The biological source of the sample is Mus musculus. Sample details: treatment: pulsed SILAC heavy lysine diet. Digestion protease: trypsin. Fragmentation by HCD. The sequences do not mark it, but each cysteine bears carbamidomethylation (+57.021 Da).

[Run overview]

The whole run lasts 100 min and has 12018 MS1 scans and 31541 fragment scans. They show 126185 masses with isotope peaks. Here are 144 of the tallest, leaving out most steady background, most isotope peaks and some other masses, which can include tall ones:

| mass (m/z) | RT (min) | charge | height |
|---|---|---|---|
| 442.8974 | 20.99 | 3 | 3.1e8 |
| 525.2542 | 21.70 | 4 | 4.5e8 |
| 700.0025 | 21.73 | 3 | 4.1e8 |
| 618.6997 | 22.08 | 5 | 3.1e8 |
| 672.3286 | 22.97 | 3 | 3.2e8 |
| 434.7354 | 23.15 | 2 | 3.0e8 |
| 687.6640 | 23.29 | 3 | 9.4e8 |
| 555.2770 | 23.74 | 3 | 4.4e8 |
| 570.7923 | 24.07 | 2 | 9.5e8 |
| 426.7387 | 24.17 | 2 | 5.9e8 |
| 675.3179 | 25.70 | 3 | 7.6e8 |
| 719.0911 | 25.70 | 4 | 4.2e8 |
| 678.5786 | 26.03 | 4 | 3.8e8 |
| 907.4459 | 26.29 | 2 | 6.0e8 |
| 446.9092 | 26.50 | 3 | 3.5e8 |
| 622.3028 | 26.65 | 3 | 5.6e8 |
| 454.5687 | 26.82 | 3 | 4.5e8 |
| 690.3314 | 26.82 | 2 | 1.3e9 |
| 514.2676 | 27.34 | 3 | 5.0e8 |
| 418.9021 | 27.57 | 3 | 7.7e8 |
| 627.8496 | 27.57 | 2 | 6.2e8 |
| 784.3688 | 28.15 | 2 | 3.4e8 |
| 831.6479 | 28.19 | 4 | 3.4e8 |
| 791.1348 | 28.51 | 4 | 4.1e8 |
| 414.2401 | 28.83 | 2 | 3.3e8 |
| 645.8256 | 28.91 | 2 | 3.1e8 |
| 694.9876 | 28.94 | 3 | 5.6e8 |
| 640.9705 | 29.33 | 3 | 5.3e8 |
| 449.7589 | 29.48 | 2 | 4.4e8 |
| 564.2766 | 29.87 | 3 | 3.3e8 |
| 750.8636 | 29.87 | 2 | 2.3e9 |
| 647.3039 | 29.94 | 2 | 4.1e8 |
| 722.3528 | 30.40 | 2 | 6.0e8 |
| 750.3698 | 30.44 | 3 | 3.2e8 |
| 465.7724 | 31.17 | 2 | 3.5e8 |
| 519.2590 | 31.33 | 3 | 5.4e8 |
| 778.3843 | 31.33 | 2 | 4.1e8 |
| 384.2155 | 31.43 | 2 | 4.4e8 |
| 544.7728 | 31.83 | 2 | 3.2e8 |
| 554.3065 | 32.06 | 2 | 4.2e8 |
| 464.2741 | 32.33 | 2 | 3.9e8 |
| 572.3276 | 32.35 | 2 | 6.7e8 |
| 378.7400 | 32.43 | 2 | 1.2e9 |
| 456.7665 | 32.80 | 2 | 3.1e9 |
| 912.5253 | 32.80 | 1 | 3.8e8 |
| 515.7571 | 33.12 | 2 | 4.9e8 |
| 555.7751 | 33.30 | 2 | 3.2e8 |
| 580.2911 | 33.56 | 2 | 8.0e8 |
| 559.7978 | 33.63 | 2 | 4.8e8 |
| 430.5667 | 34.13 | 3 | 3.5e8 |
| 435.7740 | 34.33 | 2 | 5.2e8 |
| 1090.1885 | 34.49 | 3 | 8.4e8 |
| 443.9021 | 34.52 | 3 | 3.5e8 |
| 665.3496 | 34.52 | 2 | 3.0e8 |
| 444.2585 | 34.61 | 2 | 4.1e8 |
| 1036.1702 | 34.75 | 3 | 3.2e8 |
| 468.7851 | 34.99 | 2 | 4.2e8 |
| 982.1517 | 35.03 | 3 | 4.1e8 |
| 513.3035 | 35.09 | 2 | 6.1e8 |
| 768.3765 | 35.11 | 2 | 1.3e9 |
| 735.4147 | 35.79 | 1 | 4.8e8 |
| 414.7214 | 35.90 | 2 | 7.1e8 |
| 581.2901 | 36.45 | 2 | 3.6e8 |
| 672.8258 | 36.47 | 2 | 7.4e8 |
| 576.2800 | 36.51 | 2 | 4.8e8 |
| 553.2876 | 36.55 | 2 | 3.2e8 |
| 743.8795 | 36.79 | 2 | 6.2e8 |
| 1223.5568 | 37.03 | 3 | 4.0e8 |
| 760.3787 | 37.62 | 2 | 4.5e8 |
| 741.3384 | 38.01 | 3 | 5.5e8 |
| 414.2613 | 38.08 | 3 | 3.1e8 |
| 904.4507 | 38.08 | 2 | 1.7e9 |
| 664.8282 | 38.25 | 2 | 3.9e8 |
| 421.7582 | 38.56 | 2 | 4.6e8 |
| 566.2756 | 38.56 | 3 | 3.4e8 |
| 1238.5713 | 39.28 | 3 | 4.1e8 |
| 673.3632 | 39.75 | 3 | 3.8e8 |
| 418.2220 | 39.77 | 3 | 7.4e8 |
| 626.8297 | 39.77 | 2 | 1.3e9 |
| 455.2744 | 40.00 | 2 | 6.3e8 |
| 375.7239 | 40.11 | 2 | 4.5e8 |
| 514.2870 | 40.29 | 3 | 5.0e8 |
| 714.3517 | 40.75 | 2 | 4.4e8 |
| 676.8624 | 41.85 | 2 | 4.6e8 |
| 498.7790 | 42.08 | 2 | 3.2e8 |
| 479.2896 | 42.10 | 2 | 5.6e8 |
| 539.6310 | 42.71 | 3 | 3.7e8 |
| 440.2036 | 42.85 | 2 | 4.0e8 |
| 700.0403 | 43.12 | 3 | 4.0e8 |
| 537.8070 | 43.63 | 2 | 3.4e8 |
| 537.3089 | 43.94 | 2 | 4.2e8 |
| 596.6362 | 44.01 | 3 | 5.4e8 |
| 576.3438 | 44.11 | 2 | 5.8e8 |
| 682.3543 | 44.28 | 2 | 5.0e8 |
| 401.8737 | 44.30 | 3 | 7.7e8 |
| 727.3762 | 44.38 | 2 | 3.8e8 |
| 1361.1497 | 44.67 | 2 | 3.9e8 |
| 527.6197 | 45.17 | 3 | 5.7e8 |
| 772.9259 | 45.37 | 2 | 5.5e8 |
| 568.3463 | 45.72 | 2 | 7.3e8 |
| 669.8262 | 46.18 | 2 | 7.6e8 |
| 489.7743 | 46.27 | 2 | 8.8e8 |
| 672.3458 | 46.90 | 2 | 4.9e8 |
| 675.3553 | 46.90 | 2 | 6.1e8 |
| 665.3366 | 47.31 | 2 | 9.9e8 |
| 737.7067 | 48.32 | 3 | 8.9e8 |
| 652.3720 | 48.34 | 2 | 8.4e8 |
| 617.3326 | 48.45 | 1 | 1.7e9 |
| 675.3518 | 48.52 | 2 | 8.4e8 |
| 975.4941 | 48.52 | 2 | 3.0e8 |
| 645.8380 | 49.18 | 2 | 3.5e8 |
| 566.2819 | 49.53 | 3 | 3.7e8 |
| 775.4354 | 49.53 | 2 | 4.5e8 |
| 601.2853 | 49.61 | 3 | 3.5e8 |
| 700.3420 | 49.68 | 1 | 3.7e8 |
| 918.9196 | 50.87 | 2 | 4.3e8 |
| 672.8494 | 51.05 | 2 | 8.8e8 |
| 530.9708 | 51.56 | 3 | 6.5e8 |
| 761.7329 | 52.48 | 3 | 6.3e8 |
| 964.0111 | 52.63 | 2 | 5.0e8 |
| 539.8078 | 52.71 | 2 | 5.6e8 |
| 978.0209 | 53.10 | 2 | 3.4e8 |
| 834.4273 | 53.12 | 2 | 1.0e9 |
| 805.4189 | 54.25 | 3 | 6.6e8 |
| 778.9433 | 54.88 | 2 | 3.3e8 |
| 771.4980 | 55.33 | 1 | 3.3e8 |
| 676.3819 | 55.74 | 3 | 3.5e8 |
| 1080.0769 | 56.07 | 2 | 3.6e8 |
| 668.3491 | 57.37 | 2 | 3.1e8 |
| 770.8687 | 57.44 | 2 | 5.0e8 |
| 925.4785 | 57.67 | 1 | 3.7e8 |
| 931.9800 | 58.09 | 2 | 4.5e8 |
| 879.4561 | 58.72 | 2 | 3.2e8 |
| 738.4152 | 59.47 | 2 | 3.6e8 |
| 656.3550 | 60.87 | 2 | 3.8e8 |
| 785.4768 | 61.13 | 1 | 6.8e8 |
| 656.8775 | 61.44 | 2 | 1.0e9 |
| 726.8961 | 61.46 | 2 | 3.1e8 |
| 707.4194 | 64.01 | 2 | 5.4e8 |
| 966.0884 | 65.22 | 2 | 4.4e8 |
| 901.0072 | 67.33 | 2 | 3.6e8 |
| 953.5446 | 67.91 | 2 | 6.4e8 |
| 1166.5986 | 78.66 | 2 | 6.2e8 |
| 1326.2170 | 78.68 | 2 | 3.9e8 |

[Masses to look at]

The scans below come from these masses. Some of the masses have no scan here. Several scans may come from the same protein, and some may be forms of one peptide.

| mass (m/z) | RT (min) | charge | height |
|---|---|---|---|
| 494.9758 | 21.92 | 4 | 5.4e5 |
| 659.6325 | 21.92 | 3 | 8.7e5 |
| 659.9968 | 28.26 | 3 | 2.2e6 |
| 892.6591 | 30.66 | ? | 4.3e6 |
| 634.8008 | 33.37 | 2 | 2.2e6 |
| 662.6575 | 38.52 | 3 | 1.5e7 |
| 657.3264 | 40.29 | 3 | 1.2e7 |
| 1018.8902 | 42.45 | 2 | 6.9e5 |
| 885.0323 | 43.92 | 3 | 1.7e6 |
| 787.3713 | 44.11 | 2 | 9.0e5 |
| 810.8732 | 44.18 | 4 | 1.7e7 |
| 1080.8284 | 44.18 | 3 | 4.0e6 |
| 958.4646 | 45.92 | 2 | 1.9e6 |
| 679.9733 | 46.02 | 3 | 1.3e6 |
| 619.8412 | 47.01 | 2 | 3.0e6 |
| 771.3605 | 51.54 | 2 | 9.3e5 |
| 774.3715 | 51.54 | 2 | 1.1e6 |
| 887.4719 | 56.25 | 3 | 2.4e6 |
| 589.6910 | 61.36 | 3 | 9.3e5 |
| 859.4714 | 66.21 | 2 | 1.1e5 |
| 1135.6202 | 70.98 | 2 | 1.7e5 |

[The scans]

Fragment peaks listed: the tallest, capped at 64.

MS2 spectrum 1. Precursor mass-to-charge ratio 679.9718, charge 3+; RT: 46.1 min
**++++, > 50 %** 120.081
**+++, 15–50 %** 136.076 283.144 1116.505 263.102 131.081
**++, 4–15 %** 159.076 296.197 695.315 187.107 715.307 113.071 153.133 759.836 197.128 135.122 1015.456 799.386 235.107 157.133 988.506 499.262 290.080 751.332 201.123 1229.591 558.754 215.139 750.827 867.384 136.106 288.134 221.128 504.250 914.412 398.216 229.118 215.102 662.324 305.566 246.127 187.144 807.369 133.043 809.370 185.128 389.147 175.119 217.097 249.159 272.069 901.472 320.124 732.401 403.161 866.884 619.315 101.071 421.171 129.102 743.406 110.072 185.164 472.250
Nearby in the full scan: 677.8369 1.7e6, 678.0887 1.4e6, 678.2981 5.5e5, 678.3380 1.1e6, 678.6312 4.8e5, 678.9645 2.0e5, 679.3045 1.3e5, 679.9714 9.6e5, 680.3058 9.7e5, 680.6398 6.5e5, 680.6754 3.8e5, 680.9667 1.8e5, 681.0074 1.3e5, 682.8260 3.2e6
Ranking: {"GTFDVECLTTDHYTGGMK(+6.02)": "very strong, 99%"}
Fragment ions:
m/z 110.072: imm H
m/z 120.081: imm F
m/z 131.081: a2
m/z 133.043: imm C(cam)
m/z 135.122: y1-H2O
m/z 136.076: imm Y
m/z 136.106: y1-NH3
m/z 153.133: y1
m/z 159.076: b2
m/z 187.107: int(DV-CO)
m/z 187.144: int(LT-CO)
m/z 197.128: int(LT-H2O)
m/z 201.123: int(VE-CO)
m/z 215.102: int(DV)
m/z 215.139: int(LT)
m/z 229.118: int(VE)
m/z 235.107: int(FD-CO)
m/z 263.102: int(FD)
m/z 272.069: int(EC-H2O)
m/z 288.134: b3-H2O
m/z 290.080: int(EC)
m/z 389.147: int(VEC)
m/z 398.216: y4
m/z 403.161: b4-H2O
m/z 421.171: b4
m/z 499.262: y5
m/z 558.754: y10^2
m/z 662.324: y6
m/z 695.315: y12^2
m/z 750.827: y13-H2O^2
m/z 751.332: y13-H2O^2 iso1
m/z 759.836: y13^2
m/z 799.386: y7
m/z 809.370: y14^2
m/z 866.884: y15^2
m/z 867.384: y15^2 iso1
m/z 914.412: y8
m/z 1015.456: y9
m/z 1116.505: y10
m/z 1229.591: y11

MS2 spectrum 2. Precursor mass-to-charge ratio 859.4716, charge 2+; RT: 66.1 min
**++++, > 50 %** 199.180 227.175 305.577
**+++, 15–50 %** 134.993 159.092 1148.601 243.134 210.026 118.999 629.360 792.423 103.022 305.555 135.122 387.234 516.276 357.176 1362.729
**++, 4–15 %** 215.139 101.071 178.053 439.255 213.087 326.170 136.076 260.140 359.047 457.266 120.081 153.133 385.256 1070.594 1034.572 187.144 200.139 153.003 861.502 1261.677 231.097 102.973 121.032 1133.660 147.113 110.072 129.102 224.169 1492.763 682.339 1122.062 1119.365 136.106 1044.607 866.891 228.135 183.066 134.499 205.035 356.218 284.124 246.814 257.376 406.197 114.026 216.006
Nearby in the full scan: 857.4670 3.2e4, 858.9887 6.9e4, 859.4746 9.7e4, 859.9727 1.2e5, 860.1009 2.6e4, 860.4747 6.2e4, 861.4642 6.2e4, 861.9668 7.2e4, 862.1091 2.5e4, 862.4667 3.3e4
Ranking: {"LLETIDQLYLEYAK(+6.02)": "very strong, 99%"}
Fragment ions:
m/z 101.071: imm Q
m/z 135.122: y1-H2O
m/z 136.076: imm Y
m/z 136.106: y1-NH3
m/z 153.133: y1
m/z 199.180: a2
m/z 224.169: y2
m/z 227.175: b2
m/z 356.218: b3
m/z 357.176: int(IDQ)
m/z 387.234: y3
m/z 406.197: int(YLE)
m/z 439.255: b4-H2O
m/z 457.266: b4
m/z 516.276: y4
m/z 629.360: y5
m/z 792.423: y6
m/z 1148.601: y9
m/z 1261.677: y10
m/z 1362.729: y11

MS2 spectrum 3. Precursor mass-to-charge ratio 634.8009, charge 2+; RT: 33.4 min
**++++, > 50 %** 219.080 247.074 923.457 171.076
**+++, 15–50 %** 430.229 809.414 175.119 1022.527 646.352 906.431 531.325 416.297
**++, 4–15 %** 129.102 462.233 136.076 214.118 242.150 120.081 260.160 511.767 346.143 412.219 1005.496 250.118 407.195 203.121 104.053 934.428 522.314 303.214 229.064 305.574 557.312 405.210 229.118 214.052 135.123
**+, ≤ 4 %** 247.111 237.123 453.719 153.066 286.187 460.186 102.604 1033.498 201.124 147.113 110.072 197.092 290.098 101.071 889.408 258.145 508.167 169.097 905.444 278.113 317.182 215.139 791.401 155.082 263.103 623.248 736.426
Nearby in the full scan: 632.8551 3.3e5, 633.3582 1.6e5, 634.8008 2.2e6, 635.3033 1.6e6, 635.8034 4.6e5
Ranking: {"DMVNYDDIKR": "very strong, 99%"}
Fragment ions:
m/z 104.053: imm M
m/z 136.076: imm Y
m/z 175.119: y1
m/z 201.124: int(DI-CO)
m/z 214.118: int(VN)
m/z 219.080: a2
m/z 229.064: b2-H2O
m/z 229.118: int(DI)
m/z 247.074: b2
m/z 250.118: int(NY-CO)
m/z 278.113: int(NY)
m/z 286.187: y2-NH3
m/z 303.214: y2
m/z 346.143: b3
m/z 405.210: y6^2
m/z 416.297: y3
m/z 453.719: y7-NH3^2
m/z 460.186: b4
m/z 462.233: y7^2
m/z 508.167: int(NYDD)
m/z 511.767: y8^2
m/z 531.325: y4
m/z 623.248: b5
m/z 646.352: y5
m/z 791.401: y6-H2O
m/z 809.414: y6
m/z 905.444: y7-H2O
m/z 906.431: y7-NH3
m/z 923.457: y7
m/z 1005.496: y8-NH3
m/z 1022.527: y8

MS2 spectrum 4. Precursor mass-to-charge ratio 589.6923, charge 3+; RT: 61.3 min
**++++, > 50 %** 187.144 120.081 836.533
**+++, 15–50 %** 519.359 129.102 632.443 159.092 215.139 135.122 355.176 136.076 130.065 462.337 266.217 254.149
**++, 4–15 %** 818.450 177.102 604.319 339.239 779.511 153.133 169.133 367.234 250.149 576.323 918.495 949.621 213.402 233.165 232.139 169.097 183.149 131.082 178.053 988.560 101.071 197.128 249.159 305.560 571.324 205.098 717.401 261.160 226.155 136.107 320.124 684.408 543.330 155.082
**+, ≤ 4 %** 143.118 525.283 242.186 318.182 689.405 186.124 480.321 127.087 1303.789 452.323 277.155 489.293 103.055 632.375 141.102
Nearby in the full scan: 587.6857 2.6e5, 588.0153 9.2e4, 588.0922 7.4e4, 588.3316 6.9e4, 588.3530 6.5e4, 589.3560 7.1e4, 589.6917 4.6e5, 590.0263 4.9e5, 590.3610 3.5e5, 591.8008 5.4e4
Ranking: {"TIDK(+6.02)PAWLGFLGPVIK(+6.02)": "very strong, 99%"}
Fragment ions:
m/z 120.081: imm F
m/z 127.087: int(GP-CO)
m/z 135.122: y1-H2O
m/z 136.107: y1-NH3
m/z 141.102: int(PA-CO)
m/z 153.133: y1
m/z 155.082: int(GP)
m/z 159.092: imm W
m/z 169.097: int(PA)
m/z 177.102: int(GF-CO)
m/z 183.149: y3^2
m/z 187.144: a2
m/z 197.128: b2-H2O
m/z 205.098: int(GF)
m/z 215.139: b2
m/z 233.165: int(FL-CO)
m/z 250.149: int(DK(+6.02))
m/z 254.149: int(GPV)
m/z 261.160: int(FL)
m/z 266.217: y2
m/z 318.182: int(LGF)
m/z 355.176: int(PAW)
m/z 367.234: int(LGPV)
m/z 462.337: y4
m/z 489.293: int(K(+6.02)PAW)
m/z 519.359: y5
m/z 525.283: int(PAWLG)
m/z 632.375: b6
m/z 632.443: y6
m/z 779.511: y7
m/z 818.450: b7
m/z 836.533: y8
m/z 949.621: y9
m/z 988.560: b9
m/z 1303.789: y12

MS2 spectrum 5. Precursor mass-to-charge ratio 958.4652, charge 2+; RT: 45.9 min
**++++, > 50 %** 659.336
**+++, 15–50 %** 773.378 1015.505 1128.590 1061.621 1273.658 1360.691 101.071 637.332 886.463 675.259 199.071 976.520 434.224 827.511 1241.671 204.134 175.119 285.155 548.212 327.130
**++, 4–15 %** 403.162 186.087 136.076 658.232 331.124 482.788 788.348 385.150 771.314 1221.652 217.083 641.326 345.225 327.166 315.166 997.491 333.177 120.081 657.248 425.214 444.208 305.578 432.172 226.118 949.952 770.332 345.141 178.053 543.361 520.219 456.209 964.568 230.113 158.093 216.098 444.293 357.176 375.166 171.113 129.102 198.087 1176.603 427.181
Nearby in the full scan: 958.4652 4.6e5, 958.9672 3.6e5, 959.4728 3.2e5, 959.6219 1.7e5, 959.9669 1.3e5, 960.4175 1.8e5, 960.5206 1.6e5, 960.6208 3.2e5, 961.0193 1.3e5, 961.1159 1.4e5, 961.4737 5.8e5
Ranking: {"DTQSNELIEINPQTEGK": "very strong, 99%"}
Fragment ions:
m/z 101.071: imm Q
m/z 129.102: y1-H2O
m/z 198.087: int(QS-H2O)
m/z 199.071: b2-H2O
m/z 204.134: y2
m/z 216.098: int(QS)
m/z 217.083: b2
m/z 226.118: int(PQ)
m/z 230.113: int(TQ)
m/z 315.166: y3-H2O
m/z 327.130: b3-H2O
m/z 327.166: int(PQT)
m/z 331.124: int(SNE)
m/z 333.177: y3
m/z 345.141: b3
m/z 357.176: int(NEL)
m/z 432.172: b4
m/z 434.224: y4
m/z 444.208: int(SNEL)
m/z 456.209: int(PQTE)
m/z 641.326: y6-H2O
m/z 657.248: b6-H2O
m/z 658.232: b6-NH3
m/z 659.336: y6
m/z 675.259: b6
m/z 770.332: b7-H2O
m/z 771.314: b7-NH3
m/z 773.378: y7
m/z 788.348: b7
m/z 886.463: y8
m/z 949.952: p-NH3^2
m/z 997.491: y9-H2O
m/z 1015.505: y9
m/z 1128.590: y10
m/z 1241.671: y11

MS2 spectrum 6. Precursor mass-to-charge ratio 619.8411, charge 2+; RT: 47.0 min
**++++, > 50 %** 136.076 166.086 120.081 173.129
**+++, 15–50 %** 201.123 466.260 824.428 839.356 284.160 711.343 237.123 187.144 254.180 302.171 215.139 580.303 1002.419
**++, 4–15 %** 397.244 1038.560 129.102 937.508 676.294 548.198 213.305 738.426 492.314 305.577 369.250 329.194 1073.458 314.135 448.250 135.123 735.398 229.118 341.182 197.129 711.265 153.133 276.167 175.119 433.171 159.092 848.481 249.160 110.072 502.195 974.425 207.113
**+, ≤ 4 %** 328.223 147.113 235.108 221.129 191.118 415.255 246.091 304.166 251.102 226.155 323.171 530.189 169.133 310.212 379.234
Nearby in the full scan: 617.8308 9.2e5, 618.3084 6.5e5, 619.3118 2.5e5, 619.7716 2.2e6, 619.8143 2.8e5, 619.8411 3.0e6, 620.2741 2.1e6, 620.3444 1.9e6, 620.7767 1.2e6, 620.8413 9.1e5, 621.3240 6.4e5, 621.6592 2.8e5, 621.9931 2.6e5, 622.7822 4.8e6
Ranking: {"SLTLLMNPDTK(+6.02)": "very strong, 99%"}
Fragment ions:
m/z 135.123: y1-H2O
m/z 153.133: y1
m/z 173.129: a2
m/z 201.123: b2
m/z 254.180: y2
m/z 284.160: b3-H2O
m/z 302.171: b3
m/z 310.212: int(LTL-H2O)
m/z 314.135: int(PDT)
m/z 328.223: int(LTL)
m/z 397.244: b4-H2O
m/z 415.255: b4
m/z 448.250: y4-H2O
m/z 466.260: y4
m/z 580.303: y5
m/z 711.343: y6
m/z 824.428: y7
m/z 937.508: y8
m/z 1038.560: y9

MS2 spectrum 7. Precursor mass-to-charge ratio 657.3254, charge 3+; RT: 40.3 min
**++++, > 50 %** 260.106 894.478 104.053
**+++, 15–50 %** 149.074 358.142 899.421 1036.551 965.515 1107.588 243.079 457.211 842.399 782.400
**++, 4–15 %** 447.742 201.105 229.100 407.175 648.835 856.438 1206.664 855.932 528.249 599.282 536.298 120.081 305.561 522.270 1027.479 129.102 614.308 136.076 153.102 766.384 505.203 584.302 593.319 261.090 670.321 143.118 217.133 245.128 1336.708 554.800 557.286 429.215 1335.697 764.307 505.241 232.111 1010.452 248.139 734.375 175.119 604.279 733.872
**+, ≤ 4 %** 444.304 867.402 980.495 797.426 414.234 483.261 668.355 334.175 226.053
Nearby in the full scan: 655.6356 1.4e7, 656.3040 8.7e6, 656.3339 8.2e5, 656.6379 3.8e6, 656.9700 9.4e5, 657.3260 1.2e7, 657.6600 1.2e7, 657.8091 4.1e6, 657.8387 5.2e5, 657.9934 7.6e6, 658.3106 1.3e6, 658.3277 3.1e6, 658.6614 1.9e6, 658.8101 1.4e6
Ranking: {"MQFPMEVAAAPGRP(+15.99)GPP(+15.99)GK": "moderate, 65%"}
Fragment ions:
m/z 104.053: imm M
m/z 120.081: imm F
m/z 129.102: y1-H2O
m/z 201.105: int(PM-CO)
m/z 217.133: int(FP-CO)
m/z 229.100: int(PM)
m/z 232.111: a2
m/z 243.079: b2-NH3
m/z 245.128: int(FP)
m/z 260.106: b2
m/z 261.090: int(ME)
m/z 358.142: int(PME)
m/z 407.175: b3
m/z 414.234: y4
m/z 447.742: y9^2
m/z 457.211: int(PMEV)
m/z 483.261: y10^2
m/z 528.249: int(PMEVA)
m/z 584.302: y6
m/z 599.282: int(PMEVAA)
m/z 668.355: y14^2
m/z 733.872: y15^2
m/z 734.375: y15^2 iso1
m/z 764.307: b6
m/z 782.400: y16^2
m/z 797.426: y8
m/z 855.932: y17^2
m/z 856.438: y17^2 iso1
m/z 894.478: y9
m/z 965.515: y10
m/z 1036.551: y11
m/z 1107.588: y12
m/z 1206.664: y13
m/z 1335.697: y14
m/z 1336.708: y14 iso1

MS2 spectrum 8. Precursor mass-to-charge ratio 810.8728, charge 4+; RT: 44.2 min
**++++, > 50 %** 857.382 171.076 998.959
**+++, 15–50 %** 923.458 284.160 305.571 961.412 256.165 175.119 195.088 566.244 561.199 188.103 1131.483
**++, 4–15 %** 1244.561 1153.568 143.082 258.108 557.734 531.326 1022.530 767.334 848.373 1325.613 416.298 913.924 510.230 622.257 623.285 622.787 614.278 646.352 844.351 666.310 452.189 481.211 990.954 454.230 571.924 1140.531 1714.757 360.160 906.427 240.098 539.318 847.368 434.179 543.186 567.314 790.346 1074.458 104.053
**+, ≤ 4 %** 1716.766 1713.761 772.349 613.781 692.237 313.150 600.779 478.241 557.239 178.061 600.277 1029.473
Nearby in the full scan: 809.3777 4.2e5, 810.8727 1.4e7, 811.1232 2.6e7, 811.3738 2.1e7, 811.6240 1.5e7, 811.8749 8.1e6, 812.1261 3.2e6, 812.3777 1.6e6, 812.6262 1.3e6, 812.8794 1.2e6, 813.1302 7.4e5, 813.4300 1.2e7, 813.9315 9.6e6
Relative to scan 3, the neutral mass is about 1971.87 Da heavier. The peaks in common include scan 3's y1, y3, y4, y5, y7 and y8.
Ranking: {"GHP(+15.99)GSP(+15.99)GPAGNP(+15.99)GLP(+15.99)GLP(+15.99)GSMGDMVNYDDIKR": "moderate, 70%"}
Fragment ions:
m/z 104.053: imm M
m/z 143.082: int(P(+15.99)G-CO)
m/z 171.076: int(P(+15.99)G)
m/z 175.119: y1
m/z 195.088: b2
m/z 240.098: int(P(+15.99)GS-H2O)
m/z 258.108: int(P(+15.99)GS)
m/z 284.160: int(P(+15.99)GL)
m/z 360.160: b8^2
m/z 416.298: y3
m/z 434.179: b5-H2O
m/z 452.189: b5
m/z 454.230: int(P(+15.99)GLP(+15.99)G)
m/z 481.211: b11^2
m/z 510.230: int(P(+15.99)GPAGN)
m/z 531.326: y4
m/z 557.239: b13-H2O^2
m/z 557.734: b13-NH3^2
m/z 561.199: int(P(+15.99)GSMGD)
m/z 566.244: b13^2
m/z 567.314: int(P(+15.99)GLP(+15.99)GL)
m/z 571.924: y15^3
m/z 613.781: b14-H2O^2
m/z 614.278: b14-NH3^2
m/z 622.257: b7
m/z 622.787: b14^2
m/z 623.285: b14^2 iso1
m/z 646.352: y5
m/z 666.310: y18^3
m/z 772.349: y13^2
m/z 790.346: b9
m/z 847.368: b10
m/z 848.373: y15-H2O^2
m/z 857.382: y15^2
m/z 906.427: y7-NH3
m/z 913.924: y16^2
m/z 923.458: y7
m/z 961.412: b11
m/z 998.959: y18^2
m/z 1022.530: y8
m/z 1074.458: b12
m/z 1131.483: b13
m/z 1140.531: y21^2
m/z 1153.568: y9
m/z 1244.561: b14
m/z 1325.613: y11
m/z 1713.761: y15
m/z 1714.757: y15 iso1

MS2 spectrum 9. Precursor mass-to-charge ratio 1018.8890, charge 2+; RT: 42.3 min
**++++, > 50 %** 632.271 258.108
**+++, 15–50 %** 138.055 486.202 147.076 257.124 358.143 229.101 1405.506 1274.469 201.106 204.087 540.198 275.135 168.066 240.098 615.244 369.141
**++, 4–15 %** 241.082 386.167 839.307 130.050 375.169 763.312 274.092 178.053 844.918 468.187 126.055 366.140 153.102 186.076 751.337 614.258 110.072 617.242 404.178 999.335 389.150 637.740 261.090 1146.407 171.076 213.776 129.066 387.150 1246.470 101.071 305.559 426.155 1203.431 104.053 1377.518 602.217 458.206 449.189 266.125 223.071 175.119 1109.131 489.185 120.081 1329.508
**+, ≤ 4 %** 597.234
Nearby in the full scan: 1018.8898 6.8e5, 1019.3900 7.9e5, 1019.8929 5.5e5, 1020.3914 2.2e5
Ranking: {"AGHCNPSDCFGAMPMEQQ": "very strong, 99%"}
Fragment ions:
m/z 101.071: a2
m/z 104.053: imm M
m/z 110.072: imm H
m/z 120.081: imm F
m/z 129.066: b2
m/z 130.050: y1-NH3
m/z 147.076: y1
m/z 201.106: int(MP-CO)
m/z 229.101: int(MP)
m/z 257.124: y2-H2O
m/z 258.108: y2-NH3
m/z 261.090: int(ME)
m/z 266.125: b3
m/z 275.135: y2
m/z 358.143: int(PME)
m/z 386.167: y3-H2O
m/z 387.150: y3-NH3
m/z 389.150: int(MEQ)
m/z 404.178: y3
m/z 426.155: b4
m/z 486.202: int(PMEQ)
m/z 489.185: int(MPME)
m/z 540.198: b5
m/z 602.217: b11^2
m/z 614.258: y5-H2O
m/z 615.244: y5-NH3
m/z 632.271: y5
m/z 637.740: b12^2
m/z 763.312: y6
m/z 839.307: b8
m/z 999.335: b9
m/z 1146.407: b10
m/z 1203.431: b11
m/z 1246.470: a12
m/z 1274.469: b12
m/z 1377.518: a13
m/z 1405.506: b13

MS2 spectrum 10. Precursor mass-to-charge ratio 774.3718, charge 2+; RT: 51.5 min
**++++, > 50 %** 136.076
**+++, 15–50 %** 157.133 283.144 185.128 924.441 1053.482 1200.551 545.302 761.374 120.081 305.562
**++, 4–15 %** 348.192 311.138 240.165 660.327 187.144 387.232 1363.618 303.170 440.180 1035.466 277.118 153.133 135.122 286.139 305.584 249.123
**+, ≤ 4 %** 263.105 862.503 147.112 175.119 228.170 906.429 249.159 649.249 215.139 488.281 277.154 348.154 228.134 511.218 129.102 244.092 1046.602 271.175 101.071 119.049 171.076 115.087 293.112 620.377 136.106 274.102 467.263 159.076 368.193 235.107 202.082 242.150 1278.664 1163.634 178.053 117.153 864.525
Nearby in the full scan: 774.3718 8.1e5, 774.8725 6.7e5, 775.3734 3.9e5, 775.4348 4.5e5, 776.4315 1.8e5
Ranking: {"ALYFEYTDGTFSK(+6.02)": "very strong, 99%"}
Fragment ions:
m/z 120.081: imm F
m/z 135.122: y1-H2O
m/z 136.076: imm Y
m/z 136.106: y1-NH3
m/z 153.133: y1
m/z 157.133: a2
m/z 159.076: int(GT)
m/z 185.128: b2
m/z 235.107: int(FS)
m/z 240.165: y2
m/z 249.123: int(TF)
m/z 249.159: int(LY-CO)
m/z 274.102: int(TDG)
m/z 277.118: int(FE)
m/z 277.154: int(LY)
m/z 283.144: int(YF-CO)
m/z 293.112: int(EY)
m/z 311.138: int(YF)
m/z 348.192: b3
m/z 387.232: y3
m/z 440.180: int(YFE)
m/z 488.281: y4
m/z 545.302: y5
m/z 660.327: y6
m/z 761.374: y7
m/z 906.429: y8-H2O
m/z 924.441: y8
m/z 1035.466: y9-H2O
m/z 1053.482: y9
m/z 1200.551: y10
m/z 1363.618: y11

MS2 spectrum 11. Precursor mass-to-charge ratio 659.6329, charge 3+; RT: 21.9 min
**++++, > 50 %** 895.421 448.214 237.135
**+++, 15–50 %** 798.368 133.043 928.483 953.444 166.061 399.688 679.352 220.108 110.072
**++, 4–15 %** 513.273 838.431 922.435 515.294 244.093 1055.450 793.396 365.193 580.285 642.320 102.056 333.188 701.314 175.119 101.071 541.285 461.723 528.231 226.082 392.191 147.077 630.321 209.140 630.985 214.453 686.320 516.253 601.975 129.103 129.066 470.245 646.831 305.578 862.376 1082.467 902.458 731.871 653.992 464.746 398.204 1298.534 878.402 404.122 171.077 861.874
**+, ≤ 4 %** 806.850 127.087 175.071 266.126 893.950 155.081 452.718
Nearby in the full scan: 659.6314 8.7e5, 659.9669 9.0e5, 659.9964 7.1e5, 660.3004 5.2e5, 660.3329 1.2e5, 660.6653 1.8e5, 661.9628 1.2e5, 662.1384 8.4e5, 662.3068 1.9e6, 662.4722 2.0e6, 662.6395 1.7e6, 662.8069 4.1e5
Ranking: {"VHQGTGVNECPPCAHSAR": "very strong, 99%"}
Fragment ions:
m/z 101.071: imm Q
m/z 102.056: imm E
m/z 110.072: imm H
m/z 133.043: imm C(cam)
m/z 175.119: y1
m/z 209.140: a2
m/z 226.082: int(NE-H2O)
m/z 237.135: b2
m/z 244.093: int(NE)
m/z 266.126: int(HQ)
m/z 333.188: y3
m/z 365.193: b3
m/z 399.688: y7^2
m/z 404.122: int(NEC)
m/z 448.214: y8^2
m/z 452.718: b9-H2O^2
m/z 461.723: b9^2
m/z 470.245: y4
m/z 528.231: y9^2
m/z 541.285: y5
m/z 580.285: b6
m/z 679.352: b7
m/z 701.314: y6
m/z 793.396: b8
m/z 798.368: y7
m/z 806.850: y15^2
m/z 861.874: y16-H2O^2
m/z 862.376: y16-NH3^2
m/z 878.402: y8-NH3
m/z 895.421: y8
m/z 922.435: b9
m/z 1055.450: y9
m/z 1082.467: b10
m/z 1298.534: y11

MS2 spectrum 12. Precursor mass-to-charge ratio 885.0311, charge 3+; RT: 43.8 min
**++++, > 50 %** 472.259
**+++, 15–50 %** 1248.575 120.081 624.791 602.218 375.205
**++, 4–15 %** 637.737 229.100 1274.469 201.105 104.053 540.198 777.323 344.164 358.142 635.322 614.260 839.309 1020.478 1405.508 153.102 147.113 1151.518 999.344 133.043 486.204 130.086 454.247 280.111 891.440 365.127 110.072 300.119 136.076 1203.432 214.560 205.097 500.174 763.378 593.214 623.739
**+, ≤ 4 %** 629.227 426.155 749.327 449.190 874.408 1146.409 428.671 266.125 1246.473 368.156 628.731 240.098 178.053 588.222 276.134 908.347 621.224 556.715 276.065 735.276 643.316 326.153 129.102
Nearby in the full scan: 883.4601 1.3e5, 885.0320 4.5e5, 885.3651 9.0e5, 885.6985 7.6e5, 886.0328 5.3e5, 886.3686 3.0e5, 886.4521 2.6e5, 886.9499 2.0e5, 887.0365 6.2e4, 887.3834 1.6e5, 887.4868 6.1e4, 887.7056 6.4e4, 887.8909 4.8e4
Against scan 9, the neutral mass is about 616.31 Da heavier. Recurring here: scan 9's b8, b9, b10, b11, b11^2, b12, b12^2 and b13. Moved by the same mass: that scan's y1 to 763.378 (y6 here), y2 to 891.440 (y7 here), y3 to 1020.478 (y8 here), y5 to 1248.575 (y10 here).
Ranking: {"AGHCNPSDCFGAMPMEQQYPPMK": "very strong, 99%"}
Fragment ions:
m/z 104.053: imm M
m/z 110.072: imm H
m/z 120.081: imm F
m/z 129.102: y1-H2O
m/z 130.086: y1-NH3
m/z 133.043: imm C(cam)
m/z 136.076: imm Y
m/z 147.113: y1
m/z 201.105: int(MP-CO)
m/z 205.097: int(FG)
m/z 229.100: int(MP)
m/z 266.125: b3
m/z 276.065: int(DC)
m/z 276.134: int(FGA)
m/z 300.119: int(PSD)
m/z 326.153: int(PPM)
m/z 358.142: int(PME)
m/z 365.127: int(CFG)
m/z 375.205: y3
m/z 426.155: b4
m/z 454.247: y4-H2O
m/z 472.259: y4
m/z 486.204: int(PMEQ)
m/z 500.174: b9^2
m/z 540.198: b5
m/z 593.214: b11-H2O^2
m/z 602.218: b11^2
m/z 614.260: int(PMEQQ)
m/z 624.791: y10^2
m/z 628.731: b12-H2O^2
m/z 629.227: b12-NH3^2
m/z 635.322: y5
m/z 637.737: b12^2
m/z 763.378: y6
m/z 777.323: int(PMEQQY)
m/z 839.309: b8
m/z 874.408: y7-NH3
m/z 891.440: y7
m/z 999.344: b9
m/z 1020.478: y8
m/z 1146.409: b10
m/z 1151.518: y9
m/z 1203.432: b11
m/z 1246.473: a12
m/z 1248.575: y10
m/z 1274.469: b12
m/z 1405.508: b13

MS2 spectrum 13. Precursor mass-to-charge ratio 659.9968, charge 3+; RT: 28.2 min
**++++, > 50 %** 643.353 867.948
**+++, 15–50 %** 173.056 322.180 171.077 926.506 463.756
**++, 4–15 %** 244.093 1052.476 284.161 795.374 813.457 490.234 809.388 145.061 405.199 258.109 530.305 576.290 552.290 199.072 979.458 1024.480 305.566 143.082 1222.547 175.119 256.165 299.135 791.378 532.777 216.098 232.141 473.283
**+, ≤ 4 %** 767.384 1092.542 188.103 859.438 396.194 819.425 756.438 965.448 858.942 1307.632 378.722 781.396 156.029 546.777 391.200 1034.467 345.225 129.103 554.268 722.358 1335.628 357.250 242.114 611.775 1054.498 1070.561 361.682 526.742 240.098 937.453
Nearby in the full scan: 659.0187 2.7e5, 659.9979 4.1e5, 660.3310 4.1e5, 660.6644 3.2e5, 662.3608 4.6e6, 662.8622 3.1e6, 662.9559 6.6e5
Ranking: {"DGAPGRP(+15.99)GAP(+15.99)GSP(+15.99)GLP(+15.99)GQIGR": "moderate, 70%"}
Fragment ions:
m/z 143.082: int(P(+15.99)G-CO)
m/z 145.061: a2
m/z 171.077: int(P(+15.99)G)
m/z 173.056: b2
m/z 175.119: y1
m/z 216.098: a3
m/z 232.141: y2
m/z 240.098: int(P(+15.99)GS-H2O)
m/z 242.114: int(P(+15.99)GA)
m/z 244.093: b3
m/z 258.109: int(P(+15.99)GS)
m/z 284.161: int(P(+15.99)GL)
m/z 299.135: int(P(+15.99)GQ)
m/z 322.180: y6^2
m/z 345.225: y3
m/z 378.722: y7^2
m/z 463.756: y9^2
m/z 473.283: y4
m/z 526.742: b12^2
m/z 530.305: y5
m/z 552.290: int(PGRP(+15.99)GA)
m/z 554.268: b6
m/z 611.775: b14^2
m/z 643.353: y6
m/z 756.438: y7
m/z 767.384: a9
m/z 795.374: b9
m/z 813.457: y8
m/z 819.425: y17^2
m/z 858.942: y18-H2O^2
m/z 859.438: y18-NH3^2
m/z 867.948: y18^2
m/z 926.506: y9
m/z 937.453: a11
m/z 965.448: b11
m/z 1024.480: a12
m/z 1034.467: b12-H2O
m/z 1052.476: b12
m/z 1070.561: y11
m/z 1222.547: b14
m/z 1307.632: a15
m/z 1335.628: b15

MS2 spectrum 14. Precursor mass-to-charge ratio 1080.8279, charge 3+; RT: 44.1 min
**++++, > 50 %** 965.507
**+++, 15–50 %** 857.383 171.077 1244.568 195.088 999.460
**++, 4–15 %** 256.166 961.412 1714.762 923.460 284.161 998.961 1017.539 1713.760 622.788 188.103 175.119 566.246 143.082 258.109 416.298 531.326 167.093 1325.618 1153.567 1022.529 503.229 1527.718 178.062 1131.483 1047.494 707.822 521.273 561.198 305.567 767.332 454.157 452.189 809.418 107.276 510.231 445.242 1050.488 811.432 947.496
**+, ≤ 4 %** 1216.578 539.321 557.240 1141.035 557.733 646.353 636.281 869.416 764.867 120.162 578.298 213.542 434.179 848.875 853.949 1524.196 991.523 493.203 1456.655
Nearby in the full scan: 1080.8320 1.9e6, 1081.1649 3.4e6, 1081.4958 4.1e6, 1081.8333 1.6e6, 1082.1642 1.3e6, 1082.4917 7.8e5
Against scan 3, the neutral mass is about 1971.87 Da heavier. Recurring here: scan 3's y1, y3, y4, y5, y6, y7 and y8.
Ranking: {"GHP(+15.99)GSP(+15.99)GPAGNP(+15.99)GLP(+15.99)GLP(+15.99)GSMGDMVNYDDIKR": "moderate, 70%"}
Fragment ions:
m/z 143.082: int(P(+15.99)G-CO)
m/z 167.093: a2
m/z 171.077: int(P(+15.99)G)
m/z 175.119: y1
m/z 195.088: b2
m/z 258.109: int(P(+15.99)GS)
m/z 284.161: int(P(+15.99)GL)
m/z 416.298: y3
m/z 434.179: b5-H2O
m/z 452.189: b5
m/z 510.231: int(P(+15.99)GPAGN)
m/z 531.326: y4
m/z 557.240: b13-H2O^2
m/z 557.733: b13-NH3^2
m/z 561.198: int(P(+15.99)GSMGD)
m/z 566.246: b13^2
m/z 622.788: b14^2
m/z 646.353: y5
m/z 707.822: b16^2
m/z 809.418: y6
m/z 848.875: y15-NH3^2
m/z 857.383: y15^2
m/z 923.460: y7
m/z 961.412: b11
m/z 998.961: y18^2
m/z 999.460: y18^2 iso1
m/z 1022.529: y8
m/z 1131.483: b13
m/z 1153.567: y9
m/z 1216.578: a14
m/z 1244.568: b14
m/z 1325.618: y11
m/z 1456.655: y12
m/z 1527.718: b17
m/z 1713.760: y15
m/z 1714.762: y15 iso1

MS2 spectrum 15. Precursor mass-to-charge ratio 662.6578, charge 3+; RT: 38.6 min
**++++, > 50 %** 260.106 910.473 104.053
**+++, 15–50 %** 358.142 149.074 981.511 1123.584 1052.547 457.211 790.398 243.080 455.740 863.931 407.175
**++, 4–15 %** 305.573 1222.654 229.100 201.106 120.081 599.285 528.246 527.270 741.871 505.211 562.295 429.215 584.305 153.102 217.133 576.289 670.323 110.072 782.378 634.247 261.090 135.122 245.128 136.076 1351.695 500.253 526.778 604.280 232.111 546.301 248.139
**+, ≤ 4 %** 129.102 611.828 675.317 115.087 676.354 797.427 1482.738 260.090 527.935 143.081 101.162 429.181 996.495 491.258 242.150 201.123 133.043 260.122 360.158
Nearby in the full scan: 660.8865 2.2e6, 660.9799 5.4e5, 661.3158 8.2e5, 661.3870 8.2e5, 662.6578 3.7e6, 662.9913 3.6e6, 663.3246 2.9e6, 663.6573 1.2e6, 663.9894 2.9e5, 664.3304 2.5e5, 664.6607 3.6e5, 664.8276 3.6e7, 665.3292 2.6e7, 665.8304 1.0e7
Ranking: no peptide assigned

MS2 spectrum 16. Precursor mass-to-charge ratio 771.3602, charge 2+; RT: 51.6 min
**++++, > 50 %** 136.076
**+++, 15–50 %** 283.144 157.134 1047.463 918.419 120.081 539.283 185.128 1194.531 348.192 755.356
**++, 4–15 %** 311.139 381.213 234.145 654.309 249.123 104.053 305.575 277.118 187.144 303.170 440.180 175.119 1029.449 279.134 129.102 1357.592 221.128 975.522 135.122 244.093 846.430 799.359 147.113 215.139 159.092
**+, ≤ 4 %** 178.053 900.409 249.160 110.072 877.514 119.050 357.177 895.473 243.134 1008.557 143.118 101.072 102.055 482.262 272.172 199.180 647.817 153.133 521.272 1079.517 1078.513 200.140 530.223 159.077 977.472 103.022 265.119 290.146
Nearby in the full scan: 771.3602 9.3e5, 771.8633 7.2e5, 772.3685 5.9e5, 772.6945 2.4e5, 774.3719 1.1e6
Relative to scan 10, the neutral mass is about 6.02 Da lighter. Recurring here: that scan's b2 and b3. Moved by the same mass: that scan's y1 to 147.113, y2 to 234.145, y3 to 381.213, y4 to 482.262, y5 to 539.283.
Ranking: {"ALYFEYTDGTFSK": "very strong, 99%"}
Fragment ions:
m/z 102.055: imm E
m/z 120.081: imm F
m/z 129.102: y1-H2O
m/z 136.076: imm Y
m/z 147.113: y1
m/z 157.134: a2
m/z 159.077: int(GT)
m/z 185.128: b2
m/z 221.128: int(TF-CO)
m/z 234.145: y2
m/z 249.123: int(TF)
m/z 265.119: int(YT)
m/z 277.118: int(FE)
m/z 283.144: int(YF-CO)
m/z 311.139: int(YF)
m/z 348.192: b3
m/z 381.213: y3
m/z 440.180: int(YFE)
m/z 482.262: y4
m/z 521.272: y5-H2O
m/z 539.283: y5
m/z 654.309: y6
m/z 755.356: y7
m/z 900.409: y8-H2O
m/z 918.419: y8
m/z 1029.449: y9-H2O
m/z 1047.463: y9
m/z 1194.531: y10
m/z 1357.592: y11

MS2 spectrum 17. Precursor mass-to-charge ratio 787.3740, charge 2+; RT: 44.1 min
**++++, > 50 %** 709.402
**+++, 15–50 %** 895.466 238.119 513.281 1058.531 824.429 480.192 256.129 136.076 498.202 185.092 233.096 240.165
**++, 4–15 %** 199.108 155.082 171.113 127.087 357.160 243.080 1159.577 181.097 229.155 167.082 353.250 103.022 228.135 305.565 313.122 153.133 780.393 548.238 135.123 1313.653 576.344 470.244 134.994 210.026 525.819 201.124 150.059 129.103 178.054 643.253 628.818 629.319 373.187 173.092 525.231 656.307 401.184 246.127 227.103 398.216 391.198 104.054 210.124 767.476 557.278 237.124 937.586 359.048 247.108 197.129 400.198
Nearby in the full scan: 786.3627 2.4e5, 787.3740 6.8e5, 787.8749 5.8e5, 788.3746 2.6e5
Ranking: {"EMGPTYADPVCLSK(+6.02)": "very strong, 99%"}
Fragment ions:
m/z 104.054: imm M
m/z 127.087: int(GP-CO)
m/z 135.123: y1-H2O
m/z 136.076: imm Y
m/z 153.133: y1
m/z 155.082: int(GP)
m/z 171.113: int(PT-CO)
m/z 181.097: int(PT-H2O)
m/z 197.129: int(PV)
m/z 199.108: int(PT)
m/z 201.124: int(LS)
m/z 233.096: a2
m/z 238.119: int(GPT-H2O)
m/z 240.165: y2
m/z 243.080: b2-H2O
m/z 256.129: int(GPT)
m/z 353.250: y3
m/z 357.160: int(PVC)
m/z 373.187: int(VCL)
m/z 470.244: int(PVCL)
m/z 498.202: b5-H2O
m/z 513.281: y4
m/z 548.238: int(PTYAD)
m/z 557.278: int(PVCLS)
m/z 628.818: y11^2
m/z 629.319: y11^2 iso1
m/z 709.402: y6
m/z 824.429: y7
m/z 895.466: y8
m/z 1058.531: y9
m/z 1159.577: y10
m/z 1313.653: y12

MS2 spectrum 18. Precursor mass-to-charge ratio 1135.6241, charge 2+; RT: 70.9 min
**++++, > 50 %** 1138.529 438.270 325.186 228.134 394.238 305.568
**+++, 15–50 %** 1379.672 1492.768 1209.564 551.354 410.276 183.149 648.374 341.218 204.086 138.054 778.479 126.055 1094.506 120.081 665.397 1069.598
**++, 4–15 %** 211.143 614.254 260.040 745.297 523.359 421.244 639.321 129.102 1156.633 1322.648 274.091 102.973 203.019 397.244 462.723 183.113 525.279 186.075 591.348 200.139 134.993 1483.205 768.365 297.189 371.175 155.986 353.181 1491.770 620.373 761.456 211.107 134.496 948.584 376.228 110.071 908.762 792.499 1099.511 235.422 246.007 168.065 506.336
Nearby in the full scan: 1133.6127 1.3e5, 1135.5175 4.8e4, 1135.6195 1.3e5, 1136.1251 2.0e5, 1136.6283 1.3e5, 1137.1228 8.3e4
Ranking: {"LNLPINIIGLAPLCENMPSGK(+6.02)": "very strong, 99%"}
Fragment ions:
m/z 183.149: int(LP-CO)
m/z 200.139: a2
m/z 211.107: b2-NH3
m/z 211.143: int(LP)
m/z 228.134: b2
m/z 297.189: y3
m/z 325.186: int(NLP)
m/z 341.218: b3
m/z 371.175: int(PLC)
m/z 376.228: y4-H2O
m/z 394.238: y4
m/z 410.276: a4
m/z 421.244: b4-NH3
m/z 438.270: b4
m/z 523.359: a5
m/z 525.279: y5
m/z 551.354: b5
m/z 614.254: int(PLCEN)
m/z 639.321: y6
m/z 648.374: b6-NH3
m/z 665.397: b6
m/z 745.297: int(PLCENM)
m/z 761.456: b7-NH3
m/z 768.365: y7
m/z 778.479: b7
m/z 948.584: b9
m/z 1138.529: y10
m/z 1209.564: y11
m/z 1322.648: y12
m/z 1379.672: y13
m/z 1492.768: y14

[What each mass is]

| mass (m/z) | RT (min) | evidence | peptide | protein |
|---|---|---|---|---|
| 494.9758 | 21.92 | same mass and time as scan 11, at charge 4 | VHQGTGVNECPPCAHSAR | Col16a1 |
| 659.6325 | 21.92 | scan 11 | VHQGTGVNECPPCAHSAR | Col16a1 |
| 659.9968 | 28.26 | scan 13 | DGAPGRP(+15.99)GAP(+15.99)GSP(+15.99)GLP(+15.99)GQIGR (uncertain) | Col16a1, if the peptide is right |
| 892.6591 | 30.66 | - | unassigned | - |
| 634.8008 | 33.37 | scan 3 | DMVNYDDIKR | Col16a1 |
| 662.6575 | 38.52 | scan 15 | unassigned | - |
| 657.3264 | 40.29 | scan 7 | MQFPMEVAAAPGRP(+15.99)GPP(+15.99)GK (uncertain) | Col16a1, if the peptide is right |
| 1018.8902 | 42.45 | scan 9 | AGHCNPSDCFGAMPMEQQ | Col16a1 |
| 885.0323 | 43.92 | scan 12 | AGHCNPSDCFGAMPMEQQYPPMK | Col16a1 |
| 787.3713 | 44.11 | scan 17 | EMGPTYADPVCLSK(+6.02) | Cp |
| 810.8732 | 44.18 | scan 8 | GHP(+15.99)GSP(+15.99)GPAGNP(+15.99)GLP(+15.99)GLP(+15.99)GSMGDMVNYDDIKR (uncertain) | Col16a1, if the peptide is right |
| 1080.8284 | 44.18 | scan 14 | GHP(+15.99)GSP(+15.99)GPAGNP(+15.99)GLP(+15.99)GLP(+15.99)GSMGDMVNYDDIKR (uncertain) | Col16a1, if the peptide is right |
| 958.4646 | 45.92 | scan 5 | DTQSNELIEINPQTEGK | Col16a1 |
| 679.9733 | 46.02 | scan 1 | GTFDVECLTTDHYTGGMK(+6.02) | Cp |
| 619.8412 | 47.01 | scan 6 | SLTLLMNPDTK(+6.02) | Cp |
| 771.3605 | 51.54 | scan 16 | ALYFEYTDGTFSK | Cp |
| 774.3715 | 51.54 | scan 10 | ALYFEYTDGTFSK(+6.02) | Cp |
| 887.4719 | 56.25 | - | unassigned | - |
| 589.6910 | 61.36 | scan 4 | TIDK(+6.02)PAWLGFLGPVIK(+6.02) | Cp |
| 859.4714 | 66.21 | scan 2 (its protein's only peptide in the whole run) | LLETIDQLYLEYAK(+6.02) | Actn1 (rests on one peptide) |
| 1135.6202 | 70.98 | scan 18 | LNLPINIIGLAPLCENMPSGK(+6.02) | Lap3 |

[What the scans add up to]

- Scans 1, 4, 6, 10, 16 and 17: 5 peptides of Ceruloplasmin (Cp, Q61147). These scans cover residues 70-98, 519-532 and 677-705 of its 1061 residues.
- Scans 3, 5, 9, 11 and 12: 5 peptides of Collagen alpha-1(XVI) chain (Col16a1, Q8BLX7). These scans cover residues 257-273, 307-324, 1408-1417 and 1551-1573 of its 1580 residues. Scans 7, 8, 13 and 14 may belong here too.